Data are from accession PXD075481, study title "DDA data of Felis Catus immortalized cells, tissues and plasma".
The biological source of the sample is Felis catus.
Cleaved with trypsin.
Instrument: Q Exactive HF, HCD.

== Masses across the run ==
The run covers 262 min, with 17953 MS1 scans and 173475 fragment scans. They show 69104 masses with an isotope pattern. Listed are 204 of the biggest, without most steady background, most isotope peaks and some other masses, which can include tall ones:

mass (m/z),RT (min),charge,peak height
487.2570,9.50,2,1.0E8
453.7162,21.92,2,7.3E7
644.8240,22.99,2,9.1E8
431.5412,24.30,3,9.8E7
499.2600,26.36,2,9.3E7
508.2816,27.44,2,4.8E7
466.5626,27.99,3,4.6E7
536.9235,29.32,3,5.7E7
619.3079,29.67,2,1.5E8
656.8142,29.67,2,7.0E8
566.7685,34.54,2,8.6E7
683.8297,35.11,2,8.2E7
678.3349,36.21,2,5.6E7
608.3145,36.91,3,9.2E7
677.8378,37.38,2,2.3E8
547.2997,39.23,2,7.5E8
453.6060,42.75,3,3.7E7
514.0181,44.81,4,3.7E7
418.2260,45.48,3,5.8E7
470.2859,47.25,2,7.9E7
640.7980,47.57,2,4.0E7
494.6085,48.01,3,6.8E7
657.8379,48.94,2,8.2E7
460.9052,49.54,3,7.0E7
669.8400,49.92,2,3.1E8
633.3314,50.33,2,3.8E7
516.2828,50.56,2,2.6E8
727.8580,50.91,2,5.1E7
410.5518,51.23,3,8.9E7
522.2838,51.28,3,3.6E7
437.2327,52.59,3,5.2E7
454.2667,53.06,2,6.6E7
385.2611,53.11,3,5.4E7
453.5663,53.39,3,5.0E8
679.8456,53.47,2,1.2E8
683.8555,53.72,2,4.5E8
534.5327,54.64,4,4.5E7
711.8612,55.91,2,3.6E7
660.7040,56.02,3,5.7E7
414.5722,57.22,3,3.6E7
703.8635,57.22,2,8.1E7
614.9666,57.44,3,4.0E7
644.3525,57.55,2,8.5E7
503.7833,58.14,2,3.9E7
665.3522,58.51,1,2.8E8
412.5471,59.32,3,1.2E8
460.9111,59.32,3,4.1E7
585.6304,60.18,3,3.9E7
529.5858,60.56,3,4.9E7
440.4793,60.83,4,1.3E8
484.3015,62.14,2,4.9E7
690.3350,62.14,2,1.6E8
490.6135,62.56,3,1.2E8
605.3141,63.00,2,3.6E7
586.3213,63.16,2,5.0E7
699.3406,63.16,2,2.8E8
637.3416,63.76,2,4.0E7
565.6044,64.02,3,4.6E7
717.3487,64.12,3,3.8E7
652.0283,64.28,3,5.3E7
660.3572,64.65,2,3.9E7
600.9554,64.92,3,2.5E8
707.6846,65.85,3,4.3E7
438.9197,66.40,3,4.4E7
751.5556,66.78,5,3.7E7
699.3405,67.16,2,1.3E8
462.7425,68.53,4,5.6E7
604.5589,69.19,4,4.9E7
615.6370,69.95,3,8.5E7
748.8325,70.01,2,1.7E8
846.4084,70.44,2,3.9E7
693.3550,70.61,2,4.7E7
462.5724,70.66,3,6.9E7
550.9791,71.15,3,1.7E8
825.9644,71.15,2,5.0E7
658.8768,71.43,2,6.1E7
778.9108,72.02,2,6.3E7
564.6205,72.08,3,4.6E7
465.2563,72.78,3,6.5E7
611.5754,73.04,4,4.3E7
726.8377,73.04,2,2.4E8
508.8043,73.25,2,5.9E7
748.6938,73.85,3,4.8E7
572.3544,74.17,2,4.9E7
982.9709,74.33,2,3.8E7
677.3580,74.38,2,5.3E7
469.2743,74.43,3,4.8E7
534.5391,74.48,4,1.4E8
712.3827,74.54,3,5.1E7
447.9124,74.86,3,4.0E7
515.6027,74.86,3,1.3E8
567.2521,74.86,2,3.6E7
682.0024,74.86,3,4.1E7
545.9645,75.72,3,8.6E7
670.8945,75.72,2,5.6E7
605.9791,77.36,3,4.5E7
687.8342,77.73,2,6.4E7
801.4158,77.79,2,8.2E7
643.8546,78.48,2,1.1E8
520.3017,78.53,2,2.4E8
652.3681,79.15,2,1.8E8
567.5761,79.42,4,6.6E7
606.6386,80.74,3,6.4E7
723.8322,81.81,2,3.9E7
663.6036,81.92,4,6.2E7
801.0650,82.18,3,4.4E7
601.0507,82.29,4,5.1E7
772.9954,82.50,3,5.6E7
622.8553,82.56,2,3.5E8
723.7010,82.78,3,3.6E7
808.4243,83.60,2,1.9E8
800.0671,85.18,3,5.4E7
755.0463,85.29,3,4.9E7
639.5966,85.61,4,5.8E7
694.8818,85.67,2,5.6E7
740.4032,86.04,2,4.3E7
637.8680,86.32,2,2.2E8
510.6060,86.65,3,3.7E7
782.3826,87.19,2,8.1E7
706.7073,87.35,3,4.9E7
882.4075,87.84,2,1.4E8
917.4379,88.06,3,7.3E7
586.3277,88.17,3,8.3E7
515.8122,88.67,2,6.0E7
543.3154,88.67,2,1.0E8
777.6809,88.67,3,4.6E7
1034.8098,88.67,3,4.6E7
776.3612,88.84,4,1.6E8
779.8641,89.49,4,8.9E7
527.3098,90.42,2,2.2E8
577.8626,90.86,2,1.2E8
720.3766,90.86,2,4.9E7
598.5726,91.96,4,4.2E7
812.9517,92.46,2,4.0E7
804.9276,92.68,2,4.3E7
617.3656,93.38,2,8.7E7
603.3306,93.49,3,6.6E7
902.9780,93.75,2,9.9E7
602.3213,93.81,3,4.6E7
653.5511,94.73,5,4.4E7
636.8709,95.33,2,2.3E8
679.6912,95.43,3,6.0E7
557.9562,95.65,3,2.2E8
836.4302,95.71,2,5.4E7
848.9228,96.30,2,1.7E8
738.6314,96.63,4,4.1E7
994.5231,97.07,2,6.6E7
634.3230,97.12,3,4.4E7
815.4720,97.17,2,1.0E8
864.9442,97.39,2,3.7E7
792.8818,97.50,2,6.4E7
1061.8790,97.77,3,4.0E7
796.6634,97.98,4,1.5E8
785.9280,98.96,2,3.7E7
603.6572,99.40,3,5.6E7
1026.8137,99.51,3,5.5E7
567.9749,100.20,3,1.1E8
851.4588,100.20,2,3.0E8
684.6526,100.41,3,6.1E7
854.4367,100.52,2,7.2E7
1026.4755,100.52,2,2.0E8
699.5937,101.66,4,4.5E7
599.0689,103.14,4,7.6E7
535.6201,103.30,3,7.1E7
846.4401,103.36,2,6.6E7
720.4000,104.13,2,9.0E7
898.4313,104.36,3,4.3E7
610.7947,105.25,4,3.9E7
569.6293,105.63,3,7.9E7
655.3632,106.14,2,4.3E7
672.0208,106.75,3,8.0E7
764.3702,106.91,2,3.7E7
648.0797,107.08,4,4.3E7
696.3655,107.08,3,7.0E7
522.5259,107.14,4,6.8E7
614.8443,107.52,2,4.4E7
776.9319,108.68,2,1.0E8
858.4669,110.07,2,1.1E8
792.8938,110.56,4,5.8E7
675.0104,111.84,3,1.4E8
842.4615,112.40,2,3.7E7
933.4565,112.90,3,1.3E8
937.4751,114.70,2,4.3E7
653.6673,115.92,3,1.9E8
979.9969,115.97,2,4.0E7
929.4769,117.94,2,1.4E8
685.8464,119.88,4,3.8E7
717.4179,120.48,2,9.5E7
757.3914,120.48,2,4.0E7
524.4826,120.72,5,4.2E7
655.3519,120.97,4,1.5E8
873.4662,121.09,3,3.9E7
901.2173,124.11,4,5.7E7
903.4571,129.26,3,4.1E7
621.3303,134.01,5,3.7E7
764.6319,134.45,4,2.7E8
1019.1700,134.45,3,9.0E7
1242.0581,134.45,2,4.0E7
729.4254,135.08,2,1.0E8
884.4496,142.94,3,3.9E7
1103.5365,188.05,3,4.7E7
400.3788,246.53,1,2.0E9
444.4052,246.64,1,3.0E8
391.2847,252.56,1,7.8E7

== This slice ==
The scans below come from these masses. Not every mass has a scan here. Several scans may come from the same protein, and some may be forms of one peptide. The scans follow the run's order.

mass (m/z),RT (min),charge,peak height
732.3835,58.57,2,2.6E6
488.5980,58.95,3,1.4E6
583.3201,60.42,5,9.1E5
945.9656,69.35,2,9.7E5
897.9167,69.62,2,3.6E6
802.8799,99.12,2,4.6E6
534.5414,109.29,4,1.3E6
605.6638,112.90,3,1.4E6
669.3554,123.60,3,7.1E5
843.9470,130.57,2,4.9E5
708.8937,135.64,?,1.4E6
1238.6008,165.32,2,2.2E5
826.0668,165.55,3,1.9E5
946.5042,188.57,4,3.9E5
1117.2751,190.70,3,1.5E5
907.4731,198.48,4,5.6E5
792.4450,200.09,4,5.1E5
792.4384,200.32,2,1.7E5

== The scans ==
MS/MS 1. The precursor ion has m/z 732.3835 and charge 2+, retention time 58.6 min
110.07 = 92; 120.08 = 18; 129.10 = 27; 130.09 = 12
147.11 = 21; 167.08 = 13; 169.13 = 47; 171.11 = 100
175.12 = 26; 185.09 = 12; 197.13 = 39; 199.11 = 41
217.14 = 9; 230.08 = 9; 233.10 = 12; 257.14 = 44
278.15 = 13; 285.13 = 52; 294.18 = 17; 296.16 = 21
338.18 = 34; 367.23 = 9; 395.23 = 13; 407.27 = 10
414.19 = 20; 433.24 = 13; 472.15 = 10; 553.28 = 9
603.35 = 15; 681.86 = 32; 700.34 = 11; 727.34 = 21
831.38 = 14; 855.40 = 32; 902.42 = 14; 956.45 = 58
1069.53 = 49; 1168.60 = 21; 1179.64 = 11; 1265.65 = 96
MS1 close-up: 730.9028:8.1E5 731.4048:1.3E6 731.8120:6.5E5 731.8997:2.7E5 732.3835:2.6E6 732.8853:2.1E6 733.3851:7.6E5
What each peak is: 110.07 imm(H); 285.13 b(2)+; 257.14 a(2)+; 129.10 y(1)-H2O+; 147.11 y(1)+; 414.19 b(3)-H2O+; 120.08 imm(F); 603.35 y(6)+; 433.24 y(4)+; 130.09 y(1)-NH3+; 1179.64 y(11)+
Candidate sequences:
- HFFSQTLGLGTQK [90%]
Protein: NAD-dependent protein deacetylase sirtuin-2 (SIRT2, A0ABI8A887)
Likely also present: EMNDAAMFYTNR (2+), giving 175.12 y(1)+; 553.28 y(4)+; 700.34 y(5)+; 831.38 y(6)+; 902.42 y(7)+

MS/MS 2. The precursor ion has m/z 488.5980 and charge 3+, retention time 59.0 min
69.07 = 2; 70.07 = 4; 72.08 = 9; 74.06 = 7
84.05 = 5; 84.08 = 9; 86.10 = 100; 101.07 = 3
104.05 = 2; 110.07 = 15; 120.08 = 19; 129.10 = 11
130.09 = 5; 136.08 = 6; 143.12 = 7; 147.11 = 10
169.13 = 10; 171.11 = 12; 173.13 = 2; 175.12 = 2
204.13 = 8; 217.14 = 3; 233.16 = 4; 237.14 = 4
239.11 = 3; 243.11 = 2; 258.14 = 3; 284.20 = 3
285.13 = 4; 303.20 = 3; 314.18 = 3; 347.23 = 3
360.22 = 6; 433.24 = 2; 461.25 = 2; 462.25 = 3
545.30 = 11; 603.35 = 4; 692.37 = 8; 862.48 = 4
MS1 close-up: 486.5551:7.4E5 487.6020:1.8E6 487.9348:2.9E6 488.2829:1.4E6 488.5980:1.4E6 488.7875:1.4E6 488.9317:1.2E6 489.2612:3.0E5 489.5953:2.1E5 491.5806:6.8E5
Same neutral mass as scan 1, in a different charge state and at about the same time. Recurring here: scan 1's b(2)+, y(1)+, y(4)+ and y(6)+.
What each peak is: 86.10 imm(L/I); 120.08 imm(F); 110.07 imm(H); 171.11 internal LG; 129.10 y(1)-H2O+; 147.11 y(1)+; 84.08 imm(K-NH3); 74.06 y(1)++; 143.12 internal LG-CO; 130.09 y(1)-NH3+; 84.05 imm(Q-NH3); 285.13 b(2)+; 603.35 y(6)+; 101.07 imm(Q); 284.20 internal LGL; 258.14 y(2)-NH3+; 433.24 y(4)+
Candidate sequences:
- HFFSQTLGLGTQK [90%]
Protein: NAD-dependent protein deacetylase sirtuin-2 (SIRT2, A0ABI8A887)

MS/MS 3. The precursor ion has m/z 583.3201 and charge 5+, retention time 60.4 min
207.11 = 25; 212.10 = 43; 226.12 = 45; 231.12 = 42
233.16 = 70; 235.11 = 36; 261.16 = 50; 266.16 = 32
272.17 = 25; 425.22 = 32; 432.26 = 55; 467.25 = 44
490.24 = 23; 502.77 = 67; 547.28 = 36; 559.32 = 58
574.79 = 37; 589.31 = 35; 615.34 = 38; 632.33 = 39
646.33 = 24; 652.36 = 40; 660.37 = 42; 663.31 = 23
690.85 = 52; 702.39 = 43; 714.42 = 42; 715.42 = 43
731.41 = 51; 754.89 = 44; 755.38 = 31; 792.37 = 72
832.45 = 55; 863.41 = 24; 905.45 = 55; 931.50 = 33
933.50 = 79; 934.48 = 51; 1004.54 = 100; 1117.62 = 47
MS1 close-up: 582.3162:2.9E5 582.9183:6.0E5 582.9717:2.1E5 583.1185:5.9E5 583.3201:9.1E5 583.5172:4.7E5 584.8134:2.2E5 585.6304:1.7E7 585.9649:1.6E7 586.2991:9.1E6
What each peak is: 1004.54 y(9)+; 933.50 y(8)+; 502.77 y(9)++; 559.32 y(10)++; 432.26 y(3)+; 832.45 y(7)+; 690.85 b(13)++; 731.41 y(6)+; 1117.62 y(10)+; 754.89 b(15)++; 467.25 y(8)++; 212.10 internal PN; 660.37 y(5)+; 652.36 y(12)++; 547.28 y(4)+; 266.16 b(2)+; 646.33 b(12)-H2O++
Candidate sequences:
- KHFNTGPKPNSTAAGVSVIATTALDKER via the M+2 peak [85%]
Protein: non-specific serine/threonine protein kinase (DCLK1, A0ABI7ZA25)

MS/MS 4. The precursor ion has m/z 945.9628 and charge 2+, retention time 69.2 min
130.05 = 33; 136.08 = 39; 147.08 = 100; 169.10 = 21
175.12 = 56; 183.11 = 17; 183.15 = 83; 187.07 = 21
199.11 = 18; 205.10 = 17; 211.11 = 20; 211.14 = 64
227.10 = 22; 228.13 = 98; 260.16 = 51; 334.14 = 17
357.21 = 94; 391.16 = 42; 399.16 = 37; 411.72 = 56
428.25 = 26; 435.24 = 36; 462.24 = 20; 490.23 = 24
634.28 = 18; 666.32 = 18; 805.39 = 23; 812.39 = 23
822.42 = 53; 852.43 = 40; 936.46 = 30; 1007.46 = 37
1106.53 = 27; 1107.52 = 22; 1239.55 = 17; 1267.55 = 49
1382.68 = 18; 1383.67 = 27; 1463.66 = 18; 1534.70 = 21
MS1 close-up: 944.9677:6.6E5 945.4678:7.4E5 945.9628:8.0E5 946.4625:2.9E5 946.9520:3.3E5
What each peak is: 147.08 y(1)+; 357.21 y(3)+; 260.16 y(2)+; 1267.55 b(11)+; 130.05 y(1)-NH3+; 428.25 y(4)+; 812.39 b(6)+; 1534.70 b(14)+; 1463.66 b(13)+; 634.28 b(11)++; 1239.55 a(11)+
Candidate sequences:
- WQNVHFHCSGAPVAPLQ [90%]
Protein: calcium/calmodulin-dependent protein kinase (CAMK2B, A0ABI7XGT9)

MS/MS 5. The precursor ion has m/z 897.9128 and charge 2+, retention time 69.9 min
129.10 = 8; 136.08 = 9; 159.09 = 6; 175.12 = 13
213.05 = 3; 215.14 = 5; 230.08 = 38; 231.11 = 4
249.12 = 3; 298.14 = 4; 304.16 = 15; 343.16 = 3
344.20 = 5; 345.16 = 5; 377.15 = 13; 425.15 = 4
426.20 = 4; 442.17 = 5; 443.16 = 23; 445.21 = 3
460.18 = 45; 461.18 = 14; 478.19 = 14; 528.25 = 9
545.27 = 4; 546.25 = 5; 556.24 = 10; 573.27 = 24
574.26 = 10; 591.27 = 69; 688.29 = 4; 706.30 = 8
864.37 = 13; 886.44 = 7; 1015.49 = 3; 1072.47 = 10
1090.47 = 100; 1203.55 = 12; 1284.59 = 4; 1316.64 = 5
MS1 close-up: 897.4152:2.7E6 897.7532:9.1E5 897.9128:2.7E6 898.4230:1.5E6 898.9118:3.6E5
What each peak is: 175.12 y(1)+; 1203.55 y(10)-NH3+; 574.26 b(6)+; 556.24 b(6)-H2O+
Candidate sequences:
- GSRASDSC(+57.02)RPSARAC(+57.02)R via the M+1 peak [35%]

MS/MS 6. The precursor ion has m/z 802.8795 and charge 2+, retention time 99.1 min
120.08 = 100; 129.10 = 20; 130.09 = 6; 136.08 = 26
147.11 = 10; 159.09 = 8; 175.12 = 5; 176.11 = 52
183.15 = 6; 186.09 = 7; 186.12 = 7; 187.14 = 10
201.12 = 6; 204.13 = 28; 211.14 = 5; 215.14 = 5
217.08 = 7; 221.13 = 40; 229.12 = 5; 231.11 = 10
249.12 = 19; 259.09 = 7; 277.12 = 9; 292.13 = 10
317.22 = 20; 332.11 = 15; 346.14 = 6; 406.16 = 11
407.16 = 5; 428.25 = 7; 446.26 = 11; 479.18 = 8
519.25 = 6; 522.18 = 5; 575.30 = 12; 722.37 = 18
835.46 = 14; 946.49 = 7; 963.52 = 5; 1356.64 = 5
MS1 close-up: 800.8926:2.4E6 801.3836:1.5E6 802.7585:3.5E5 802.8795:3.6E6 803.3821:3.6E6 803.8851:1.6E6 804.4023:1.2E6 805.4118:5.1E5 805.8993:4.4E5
What each peak is: 120.08 imm(F); 221.13 a(2)+; 204.13 y(2)+; 136.08 imm(Y); 317.22 y(3)+; 129.10 y(1)-H2O+; 249.12 b(2)+; 722.37 y(6)+; 332.11 internal TDD; 835.46 y(7)+; 575.30 y(5)+; 446.26 y(4)+; 406.16 internal FEE; 147.11 y(1)+; 231.11 b(2)-H2O+; 292.13 internal YQ; 277.12 internal FE; 479.18 b(4)+; 946.49 y(8)-NH3+; 428.25 y(4)-H2O+; 217.08 internal TD; 259.09 internal EE; 186.12 y(2)-H2O+; 519.25 internal LFEE; 346.14 b(3)-H2O+; 130.09 y(1)-NH3+; 407.16 internal DYQ; 963.52 y(8)+; 1356.64 y(11)+; 522.18 internal DDYQ
Candidate sequences:
- FTDDYQLFEELGK [99%]
Protein: a variant or close relative of calcium/calmodulin-dependent protein kinase (CAMK2B, A0ABI7XGT9)

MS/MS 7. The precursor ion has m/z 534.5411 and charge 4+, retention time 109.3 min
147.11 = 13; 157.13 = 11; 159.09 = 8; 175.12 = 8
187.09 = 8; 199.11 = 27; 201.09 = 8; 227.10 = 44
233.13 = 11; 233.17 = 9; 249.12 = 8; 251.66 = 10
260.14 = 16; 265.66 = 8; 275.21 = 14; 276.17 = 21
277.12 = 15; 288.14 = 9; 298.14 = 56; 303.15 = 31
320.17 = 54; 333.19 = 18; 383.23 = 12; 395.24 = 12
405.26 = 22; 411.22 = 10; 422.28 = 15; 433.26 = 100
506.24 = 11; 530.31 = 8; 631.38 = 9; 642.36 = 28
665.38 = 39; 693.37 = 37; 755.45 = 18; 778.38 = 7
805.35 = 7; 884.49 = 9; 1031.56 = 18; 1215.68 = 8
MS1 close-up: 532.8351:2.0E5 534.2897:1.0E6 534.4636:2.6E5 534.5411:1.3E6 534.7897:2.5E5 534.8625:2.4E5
What each peak is: 433.26 b(3)+; 298.14 internal PEA; 320.17 b(2)+; 227.10 internal PE; 665.38 a(5)+; 693.37 b(5)+; 303.15 b(2)-NH3+; 642.36 y(5)+; 199.11 internal PE-CO; 405.26 a(3)+; 276.17 internal FK; 1031.56 y(8)+; 755.45 y(6)+; 422.28 y(3)+; 277.12 internal FE; 275.21 y(2)+; 147.11 y(1)+; 411.22 internal PEAI; 884.49 y(7)+; 265.66 b(4)++; 530.31 b(4)+; 1215.68 y(10)+; 201.09 internal EA; 249.12 internal FE-CO
Candidate sequences:
- YRLPYPEAIFEIGYFKK via the M+1 peak [99%]
Protein: NAD-dependent protein deacetylase sirtuin-2 (SIRT2, A0ABI8A887)

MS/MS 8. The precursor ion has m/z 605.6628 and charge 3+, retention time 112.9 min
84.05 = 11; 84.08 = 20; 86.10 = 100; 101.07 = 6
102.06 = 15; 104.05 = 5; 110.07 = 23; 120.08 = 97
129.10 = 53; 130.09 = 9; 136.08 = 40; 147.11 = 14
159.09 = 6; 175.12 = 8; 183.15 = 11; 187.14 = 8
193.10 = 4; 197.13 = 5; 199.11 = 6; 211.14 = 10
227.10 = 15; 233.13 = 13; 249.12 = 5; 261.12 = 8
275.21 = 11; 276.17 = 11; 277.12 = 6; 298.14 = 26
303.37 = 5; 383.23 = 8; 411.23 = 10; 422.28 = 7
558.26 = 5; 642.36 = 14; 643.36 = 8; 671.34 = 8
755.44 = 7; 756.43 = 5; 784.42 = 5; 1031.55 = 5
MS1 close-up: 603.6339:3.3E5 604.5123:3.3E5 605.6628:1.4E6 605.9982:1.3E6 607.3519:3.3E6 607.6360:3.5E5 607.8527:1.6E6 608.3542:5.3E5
What each peak is: 86.10 imm(L/I); 120.08 imm(F); 129.10 y(1)-H2O+; 136.08 imm(Y); 298.14 internal PEA; 84.08 imm(K-NH3); 102.06 imm(E); 227.10 internal PE; 147.11 y(1)+; 642.36 y(5)+; 233.13 internal PY-CO; 84.05 imm(E-H2O); 276.17 internal FK; 275.21 y(2)+; 183.15 a(2)+; 411.23 internal PEAI; 211.14 b(2)+; 130.09 y(1)-NH3+; 671.34 b(6)+; 261.12 internal PY; 422.28 y(3)+; 755.44 y(6)+; 199.11 internal PE-CO; 277.12 internal FE; 1031.55 y(8)+; 784.42 b(7)+; 249.12 internal FE-CO
Candidate sequences:
- LPYPEAIFEIGYFKK [99%]
Protein: NAD-dependent protein deacetylase sirtuin-2 (SIRT2, A0ABI8A887)

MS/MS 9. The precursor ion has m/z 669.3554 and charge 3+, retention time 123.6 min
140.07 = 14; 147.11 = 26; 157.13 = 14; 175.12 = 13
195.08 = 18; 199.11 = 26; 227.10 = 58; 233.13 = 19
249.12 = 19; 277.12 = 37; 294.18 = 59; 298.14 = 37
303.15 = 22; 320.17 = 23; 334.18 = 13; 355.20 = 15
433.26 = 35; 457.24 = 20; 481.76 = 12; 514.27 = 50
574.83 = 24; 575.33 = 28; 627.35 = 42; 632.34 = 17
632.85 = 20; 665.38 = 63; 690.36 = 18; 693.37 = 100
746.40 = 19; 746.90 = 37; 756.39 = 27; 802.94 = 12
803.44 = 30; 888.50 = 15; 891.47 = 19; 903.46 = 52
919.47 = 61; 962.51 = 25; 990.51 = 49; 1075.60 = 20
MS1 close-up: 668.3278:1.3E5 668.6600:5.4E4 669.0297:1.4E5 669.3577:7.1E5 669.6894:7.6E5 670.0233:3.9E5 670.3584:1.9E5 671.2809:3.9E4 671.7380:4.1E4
What each peak is: 693.37 b(5)+; 665.38 a(5)+; 919.47 b(7)+; 294.18 y(2)+; 227.10 internal PE; 903.46 y(7)+; 514.27 y(4)+; 990.51 b(8)+; 627.35 y(5)+; 277.12 internal FE; 298.14 internal PEA; 746.90 b(12)++; 433.26 b(3)+; 756.39 y(6)+; 199.11 internal PE-CO; 147.11 y(1)+; 962.51 a(8)+; 320.17 b(2)+; 303.15 b(2)-NH3+; 457.24 y(3)+; 891.47 a(7)+; 249.12 y(4)-NH3++; 690.36 b(11)++; 334.18 internal IGY
Candidate sequences:
- YRLPYPEAIFEIGYFK [99%]
Protein: NAD-dependent protein deacetylase sirtuin-2 (SIRT2, A0ABI8A887)

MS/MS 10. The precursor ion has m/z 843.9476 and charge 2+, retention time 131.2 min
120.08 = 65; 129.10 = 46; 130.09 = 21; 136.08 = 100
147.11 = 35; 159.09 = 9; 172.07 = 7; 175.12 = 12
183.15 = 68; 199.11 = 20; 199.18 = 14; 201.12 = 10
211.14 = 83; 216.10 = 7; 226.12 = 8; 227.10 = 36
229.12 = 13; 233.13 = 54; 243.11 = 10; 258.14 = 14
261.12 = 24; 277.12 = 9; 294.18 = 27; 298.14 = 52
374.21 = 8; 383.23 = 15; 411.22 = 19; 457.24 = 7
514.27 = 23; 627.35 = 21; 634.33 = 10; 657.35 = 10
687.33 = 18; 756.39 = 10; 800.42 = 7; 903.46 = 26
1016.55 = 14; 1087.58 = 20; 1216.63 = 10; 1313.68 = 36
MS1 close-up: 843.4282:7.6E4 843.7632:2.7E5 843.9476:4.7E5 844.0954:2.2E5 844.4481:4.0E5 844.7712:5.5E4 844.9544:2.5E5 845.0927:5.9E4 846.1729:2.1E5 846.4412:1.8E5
Compared with scan 8, this peptide measures about 128.09 Da lighter. The peaks in common include scan 8's b(2)+ and y(1)+. Moved by the same mass: scan 8's y(3)+ to 294.18 (y(2)+ here), y(5)+ to 514.27 (y(4)+ here), y(6)+ to 627.35 (y(5)+ here), y(8)+ to 903.46 (y(7)+ here).
What each peak is: 136.08 imm(Y); 211.14 b(2)+; 183.15 a(2)+; 120.08 imm(F); 233.13 internal PY-CO; 298.14 internal PEA; 129.10 y(1)-H2O+; 1313.68 y(11)+; 227.10 internal PE; 147.11 y(1)+; 294.18 y(2)+; 903.46 y(7)+; 261.12 internal PY; 514.27 y(4)+; 627.35 y(5)+; 130.09 y(1)-NH3+; 199.11 internal PE-CO; 1087.58 y(9)+; 411.22 internal PEAI; 687.33 internal PEAIFE; 1016.55 y(8)+; 756.39 y(6)+; 657.35 y(11)++; 1216.63 y(10)+; 277.12 internal FE; 457.24 y(3)+
Candidate sequences:
- LPYPEAIFEIGYFK [99%]
Protein: NAD-dependent protein deacetylase sirtuin-2 (SIRT2, A0ABI8A887)

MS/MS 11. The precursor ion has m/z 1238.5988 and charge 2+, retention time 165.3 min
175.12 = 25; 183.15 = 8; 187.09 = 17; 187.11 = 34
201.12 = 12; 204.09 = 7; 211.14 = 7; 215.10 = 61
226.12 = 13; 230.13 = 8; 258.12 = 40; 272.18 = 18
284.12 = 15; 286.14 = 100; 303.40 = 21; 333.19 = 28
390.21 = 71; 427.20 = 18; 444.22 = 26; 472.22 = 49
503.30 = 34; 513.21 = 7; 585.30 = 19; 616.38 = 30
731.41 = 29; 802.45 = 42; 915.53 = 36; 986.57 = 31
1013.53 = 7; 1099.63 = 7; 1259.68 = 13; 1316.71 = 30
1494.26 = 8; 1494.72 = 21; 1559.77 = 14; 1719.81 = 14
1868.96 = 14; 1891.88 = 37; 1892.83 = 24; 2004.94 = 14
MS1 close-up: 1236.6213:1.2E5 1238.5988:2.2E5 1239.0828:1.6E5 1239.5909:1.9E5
What each peak is: 286.14 b(3)+; 390.21 y(3)+; 215.10 b(2)+; 472.22 b(4)+; 802.45 y(7)+; 258.12 internal AW; 1891.88 y(17)+; 915.53 y(8)+; 187.11 a(2)+; 503.30 y(4)+; 986.57 y(9)+; 1316.71 y(12)+; 616.38 y(5)+; 731.41 y(6)+; 333.19 y(2)+; 444.22 a(4)+; 585.30 b(5)+; 1559.77 y(14)+; 2004.94 y(18)+; 1719.81 y(15)+; 1259.68 y(11)+; 230.13 internal AW-CO; 1099.63 y(10)+
Candidate sequences:
- DVAWLGDC(+57.02)DQGC(+57.02)LALADLLGWK [99%]
Protein: NAD-dependent protein deacetylase sirtuin-2 (SIRT2, A0ABI8A887)

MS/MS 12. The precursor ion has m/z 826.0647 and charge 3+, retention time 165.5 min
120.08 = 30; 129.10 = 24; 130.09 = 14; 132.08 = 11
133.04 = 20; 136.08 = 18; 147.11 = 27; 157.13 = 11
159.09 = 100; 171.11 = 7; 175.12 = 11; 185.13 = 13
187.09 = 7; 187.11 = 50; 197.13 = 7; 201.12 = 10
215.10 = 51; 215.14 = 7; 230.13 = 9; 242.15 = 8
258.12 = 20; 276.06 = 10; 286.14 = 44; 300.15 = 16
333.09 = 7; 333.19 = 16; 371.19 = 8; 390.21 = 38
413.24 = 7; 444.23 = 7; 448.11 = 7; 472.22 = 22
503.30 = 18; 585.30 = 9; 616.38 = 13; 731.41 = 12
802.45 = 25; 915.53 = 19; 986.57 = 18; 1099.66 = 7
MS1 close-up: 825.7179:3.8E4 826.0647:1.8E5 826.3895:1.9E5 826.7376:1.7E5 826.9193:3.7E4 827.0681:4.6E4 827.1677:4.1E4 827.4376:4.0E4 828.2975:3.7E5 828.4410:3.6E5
The same neutral mass as scan 11, at another charge and at about the same time. Shared peaks include scan 11's y(2)+, y(3)+, y(4)+, y(5)+, y(6)+, y(7)+, y(8)+ and y(9)+.
What each peak is: 159.09 imm(W); 215.10 b(2)+; 187.11 a(2)+; 286.14 b(3)+; 390.21 y(3)+; 147.11 y(1)+; 802.45 y(7)+; 129.10 y(1)-H2O+; 472.22 b(4)+; 133.04 imm(C(cam)); 258.12 internal AW; 915.53 y(8)+; 986.57 y(9)+; 503.30 y(4)+; 300.15 internal LAD; 333.19 y(2)+; 130.09 y(1)-NH3+; 616.38 y(5)+; 185.13 internal LA; 731.41 y(6)+; 157.13 internal LA-CO; 276.06 internal DC(+57.02); 585.30 b(5)+; 230.13 internal AW-CO; 371.19 internal ALAD; 171.11 internal VA; 444.23 a(4)+; 1099.66 y(10)+; 413.24 internal LADL; 333.09 internal GDC(+57.02); 448.11 internal GDC(+57.02)D
Candidate sequences:
- DVAWLGDC(+57.02)DQGC(+57.02)LALADLLGWK [99%]
Protein: NAD-dependent protein deacetylase sirtuin-2 (SIRT2, A0ABI8A887)

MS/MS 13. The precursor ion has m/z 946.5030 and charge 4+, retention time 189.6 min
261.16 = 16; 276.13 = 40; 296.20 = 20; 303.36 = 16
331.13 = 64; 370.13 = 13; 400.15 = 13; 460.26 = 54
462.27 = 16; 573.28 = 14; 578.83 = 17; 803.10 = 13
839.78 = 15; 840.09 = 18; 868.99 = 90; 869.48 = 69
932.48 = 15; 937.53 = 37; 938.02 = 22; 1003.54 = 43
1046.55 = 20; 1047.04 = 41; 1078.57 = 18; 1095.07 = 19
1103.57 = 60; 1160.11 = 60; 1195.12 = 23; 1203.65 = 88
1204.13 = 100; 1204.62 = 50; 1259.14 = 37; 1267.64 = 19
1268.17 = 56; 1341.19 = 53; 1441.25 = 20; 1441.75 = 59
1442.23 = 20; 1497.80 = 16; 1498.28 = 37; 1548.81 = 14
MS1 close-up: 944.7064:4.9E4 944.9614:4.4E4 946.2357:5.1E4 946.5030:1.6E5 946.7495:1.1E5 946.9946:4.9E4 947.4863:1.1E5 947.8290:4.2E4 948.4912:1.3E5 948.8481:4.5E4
What each peak is: 868.99 y(14)++; 1203.65 y(20)++; 331.13 internal TND; 1103.57 y(18)++; 1160.11 y(19)++; 1441.75 y(24)++ M+1; 460.26 y(3)+; 1341.19 y(22)++; 1047.04 y(17)++ M+1; 276.13 internal FQ; 937.53 y(15)++; 1259.14 y(21)-NH3++; 1195.12 y(20)-NH3++; 1441.25 y(24)++; 1046.55 y(17)++; 1095.07 y(18)-NH3++; 1267.64 y(21)++; 578.83 y(9)++; 261.16 internal LF; 1497.80 y(25)++
Candidate sequences:
- SITNDSAVLSLFQSINSMHPQLLELLNQLDERR via the M+1 peak [80%]
- SITN(+0.98)DSAVLSLFQSINSMHPQLLELLNQLDERR [10%]
Protein: Hepatocyte growth factor-regulated tyrosine kinase substrate (HGS, A0ABI7ZP91)

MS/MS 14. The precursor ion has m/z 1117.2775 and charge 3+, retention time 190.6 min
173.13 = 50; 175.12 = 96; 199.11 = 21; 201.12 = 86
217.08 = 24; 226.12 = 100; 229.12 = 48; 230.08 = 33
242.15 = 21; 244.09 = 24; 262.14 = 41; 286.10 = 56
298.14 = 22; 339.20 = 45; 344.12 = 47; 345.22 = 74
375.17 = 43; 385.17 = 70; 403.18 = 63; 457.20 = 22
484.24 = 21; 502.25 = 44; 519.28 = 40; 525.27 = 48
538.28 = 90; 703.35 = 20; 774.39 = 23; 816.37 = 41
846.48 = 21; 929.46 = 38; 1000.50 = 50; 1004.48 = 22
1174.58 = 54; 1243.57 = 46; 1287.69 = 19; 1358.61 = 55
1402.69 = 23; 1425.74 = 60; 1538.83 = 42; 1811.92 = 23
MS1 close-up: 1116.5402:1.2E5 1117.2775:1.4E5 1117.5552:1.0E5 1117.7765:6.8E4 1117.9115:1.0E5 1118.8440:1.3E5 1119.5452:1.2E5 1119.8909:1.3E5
What each peak is: 175.12 y(1)+; 345.22 y(3)+; 1425.74 b(13)+; 1174.58 y(11)+; 339.20 internal LPQ; 1538.83 b(14)+; 1402.69 y(13)+; 1811.92 y(17)+; 774.39 y(7)+; 1004.48 y(9)+; 703.35 y(6)+; 1287.69 y(12)+
Candidate sequences:
- STRPVVLEAITEELPQLADIAVTEAGWDGLR [90%]
Protein: Tenascin C (TNC, A0ABI7X4E5)

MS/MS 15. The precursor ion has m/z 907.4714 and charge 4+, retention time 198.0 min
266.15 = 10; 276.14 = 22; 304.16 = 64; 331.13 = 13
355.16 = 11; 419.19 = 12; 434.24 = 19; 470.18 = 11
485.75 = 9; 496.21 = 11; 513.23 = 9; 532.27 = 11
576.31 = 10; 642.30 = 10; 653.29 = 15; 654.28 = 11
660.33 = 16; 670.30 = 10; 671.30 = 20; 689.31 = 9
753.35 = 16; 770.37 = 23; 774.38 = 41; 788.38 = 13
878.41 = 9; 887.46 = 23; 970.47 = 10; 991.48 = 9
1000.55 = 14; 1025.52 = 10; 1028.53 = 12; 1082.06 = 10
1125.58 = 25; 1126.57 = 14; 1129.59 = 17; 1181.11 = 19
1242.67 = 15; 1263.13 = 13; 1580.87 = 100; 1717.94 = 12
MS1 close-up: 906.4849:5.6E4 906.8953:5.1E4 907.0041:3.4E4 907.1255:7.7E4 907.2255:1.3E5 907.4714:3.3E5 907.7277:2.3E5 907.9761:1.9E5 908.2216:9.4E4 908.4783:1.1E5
What each peak is: 1580.87 y(13)+; 304.16 y(2)+; 774.38 y(6)+; 1125.58 y(19)++; 770.37 b(8)-H2O+; 887.46 y(7)+; 276.14 internal FQ; 671.30 b(7)-H2O+; 1181.11 y(20)-NH3++; 1129.59 y(9)+; 660.33 y(5)+; 1242.67 y(10)+; 1000.55 y(8)+; 331.13 internal TND; 1263.13 y(21)++; 788.38 b(8)+; 419.19 y(3)+; 1717.94 y(14)+; 470.18 internal NSMH; 532.27 y(4)+; 1025.52 y(17)++; 1082.06 y(18)++; 970.47 b(10)-H2O+; 513.23 b(5)-H2O+; 689.31 b(7)+
Candidate sequences:
- SITNDSAVLSLFQSINSMHPQLLELLNQLDER via the M+1 peak [98%]
Protein: Hepatocyte growth factor-regulated tyrosine kinase substrate (HGS, A0ABI7ZP91)

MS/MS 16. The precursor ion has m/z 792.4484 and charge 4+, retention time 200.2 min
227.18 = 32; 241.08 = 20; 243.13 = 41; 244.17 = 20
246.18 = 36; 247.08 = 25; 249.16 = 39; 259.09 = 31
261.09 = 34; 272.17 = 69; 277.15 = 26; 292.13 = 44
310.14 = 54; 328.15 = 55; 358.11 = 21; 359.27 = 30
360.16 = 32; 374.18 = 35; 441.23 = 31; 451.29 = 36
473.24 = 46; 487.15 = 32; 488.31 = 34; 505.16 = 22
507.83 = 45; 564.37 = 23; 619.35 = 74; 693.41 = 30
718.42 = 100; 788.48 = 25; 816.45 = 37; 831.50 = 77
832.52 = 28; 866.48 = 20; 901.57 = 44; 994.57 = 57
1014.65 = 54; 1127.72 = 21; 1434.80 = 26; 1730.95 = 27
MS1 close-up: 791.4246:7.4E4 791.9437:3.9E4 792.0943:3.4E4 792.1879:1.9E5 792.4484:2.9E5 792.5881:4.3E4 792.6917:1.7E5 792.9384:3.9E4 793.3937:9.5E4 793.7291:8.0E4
What each peak is: 718.42 y(6)+; 831.50 y(7)+; 619.35 y(5)+; 994.57 y(8)+; 328.15 internal PTE; 310.14 internal PTE-H2O; 1014.65 b(9)+; 473.24 internal LVME; 507.83 b(9)++; 901.57 b(8)+; 243.13 internal IE; 249.16 internal LY-CO; 816.45 b(14)++; 246.18 y(2)+; 451.29 b(8)++; 374.18 internal MEL; 261.09 internal EM; 488.31 y(4)+; 360.16 internal VME; 227.18 internal LL; 441.23 internal PTEL; 259.09 internal EE; 693.41 b(12)++; 359.27 y(3)+; 1730.95 b(15)+; 277.15 internal LY; 1434.80 y(12)+; 788.48 b(7)+; 247.08 internal MD; 564.37 b(10)++; 505.16 internal EEMD; 1127.72 b(10)+; 241.08 internal EE-H2O
Candidate sequences:
- VKHPNIVLLIEEMDVPTELYLVMELVK via the M+2 peak [99%]
Protein: non-specific serine/threonine protein kinase (DCLK1, A0ABI7ZA25)

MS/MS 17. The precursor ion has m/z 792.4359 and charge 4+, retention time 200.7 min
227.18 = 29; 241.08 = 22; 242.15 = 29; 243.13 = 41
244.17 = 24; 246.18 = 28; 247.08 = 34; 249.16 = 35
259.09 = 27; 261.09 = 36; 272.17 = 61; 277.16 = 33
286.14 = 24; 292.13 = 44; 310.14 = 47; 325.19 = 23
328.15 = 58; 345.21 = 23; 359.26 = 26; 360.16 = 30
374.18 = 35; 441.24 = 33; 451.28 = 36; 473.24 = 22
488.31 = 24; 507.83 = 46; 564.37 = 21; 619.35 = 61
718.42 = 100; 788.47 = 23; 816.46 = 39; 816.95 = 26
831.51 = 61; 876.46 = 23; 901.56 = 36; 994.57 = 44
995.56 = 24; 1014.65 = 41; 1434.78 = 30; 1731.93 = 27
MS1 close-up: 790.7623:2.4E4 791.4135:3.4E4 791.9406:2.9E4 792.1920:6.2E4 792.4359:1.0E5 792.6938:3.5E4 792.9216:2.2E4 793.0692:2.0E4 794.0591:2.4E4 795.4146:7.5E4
What each peak is: 718.42 y(6)+; 831.51 y(7)+; 619.35 y(5)+; 328.15 internal PTE; 310.14 internal PTE-H2O; 507.83 b(9)++; 994.57 y(8)+; 243.13 internal IE; 1014.65 b(9)+; 816.46 b(14)++; 261.09 internal EM; 901.56 b(8)+; 451.28 b(8)++; 374.18 internal MEL; 249.16 internal LY-CO; 247.08 internal MD; 441.24 internal PTEL; 277.16 internal LY; 360.16 internal VME; 1434.78 y(12)+; 227.18 internal LL; 246.18 y(2)+; 259.09 internal EE; 359.26 y(3)+; 488.31 y(4)+; 325.19 internal PNI; 788.47 b(7)+; 345.21 b(6)++; 473.24 internal LVME; 241.08 internal EE-H2O; 564.37 b(10)++
Candidate sequences:
- VKHPNIVLLIEEMDVPTELYLVMELVK via the M+2 peak [99%]
Protein: non-specific serine/threonine protein kinase (DCLK1, A0ABI7ZA25)

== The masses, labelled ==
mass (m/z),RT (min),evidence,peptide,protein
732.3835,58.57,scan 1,HFFSQTLGLGTQK,SIRT2
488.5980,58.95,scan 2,HFFSQTLGLGTQK,SIRT2
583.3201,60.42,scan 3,KHFNTGPKPNSTAAGVSVIATTALDKER via the M+2 peak,DCLK1
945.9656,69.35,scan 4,WQNVHFHCSGAPVAPLQ,CAMK2B
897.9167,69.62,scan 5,GSRASDSC(+57.02)RPSARAC(+57.02)R via the M+1 peak (only a guess),-
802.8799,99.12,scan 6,FTDDYQLFEELGK,a variant or close relative of CAMK2B
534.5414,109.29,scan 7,YRLPYPEAIFEIGYFKK via the M+1 peak,SIRT2
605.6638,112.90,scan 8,LPYPEAIFEIGYFKK,SIRT2
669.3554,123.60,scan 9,YRLPYPEAIFEIGYFK,SIRT2
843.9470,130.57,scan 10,LPYPEAIFEIGYFK,SIRT2
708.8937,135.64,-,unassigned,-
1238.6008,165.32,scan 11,DVAWLGDC(+57.02)DQGC(+57.02)LALADLLGWK,SIRT2
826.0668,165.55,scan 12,DVAWLGDC(+57.02)DQGC(+57.02)LALADLLGWK,SIRT2
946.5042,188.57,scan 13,SITNDSAVLSLFQSINSMHPQLLELLNQLDERR via the M+1 peak (uncertain),HGS
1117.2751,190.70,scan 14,STRPVVLEAITEELPQLADIAVTEAGWDGLR,TNC
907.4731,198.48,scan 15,SITNDSAVLSLFQSINSMHPQLLELLNQLDER via the M+1 peak,HGS
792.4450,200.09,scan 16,VKHPNIVLLIEEMDVPTELYLVMELVK via the M+2 peak,DCLK1
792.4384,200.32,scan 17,VKHPNIVLLIEEMDVPTELYLVMELVK via the M+2 peak,DCLK1

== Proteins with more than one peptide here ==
- Scans 1, 2, 7, 8, 9, 10, 11 and 12: 6 peptides of NAD-dependent protein deacetylase sirtuin-2 (SIRT2, A0ABI8A887). These scans cover residues 87-99, 154-170 and 361-382 of its 434 residues.
- Scans 3, 16 and 17: 2 peptides of non-specific serine/threonine protein kinase (DCLK1, A0ABI7ZA25). These scans cover residues 444-470 and 668-695 of its 741 residues.
- Scans 4 and 6: 2 peptides of calcium/calmodulin-dependent protein kinase (CAMK2B, A0ABI7XGT9) or of its close relatives.
- Scans 13 and 15: 2 peptides of Hepatocyte growth factor-regulated tyrosine kinase substrate (HGS, A0ABI7ZP91). These scans cover residues 433-465 of its 805 residues.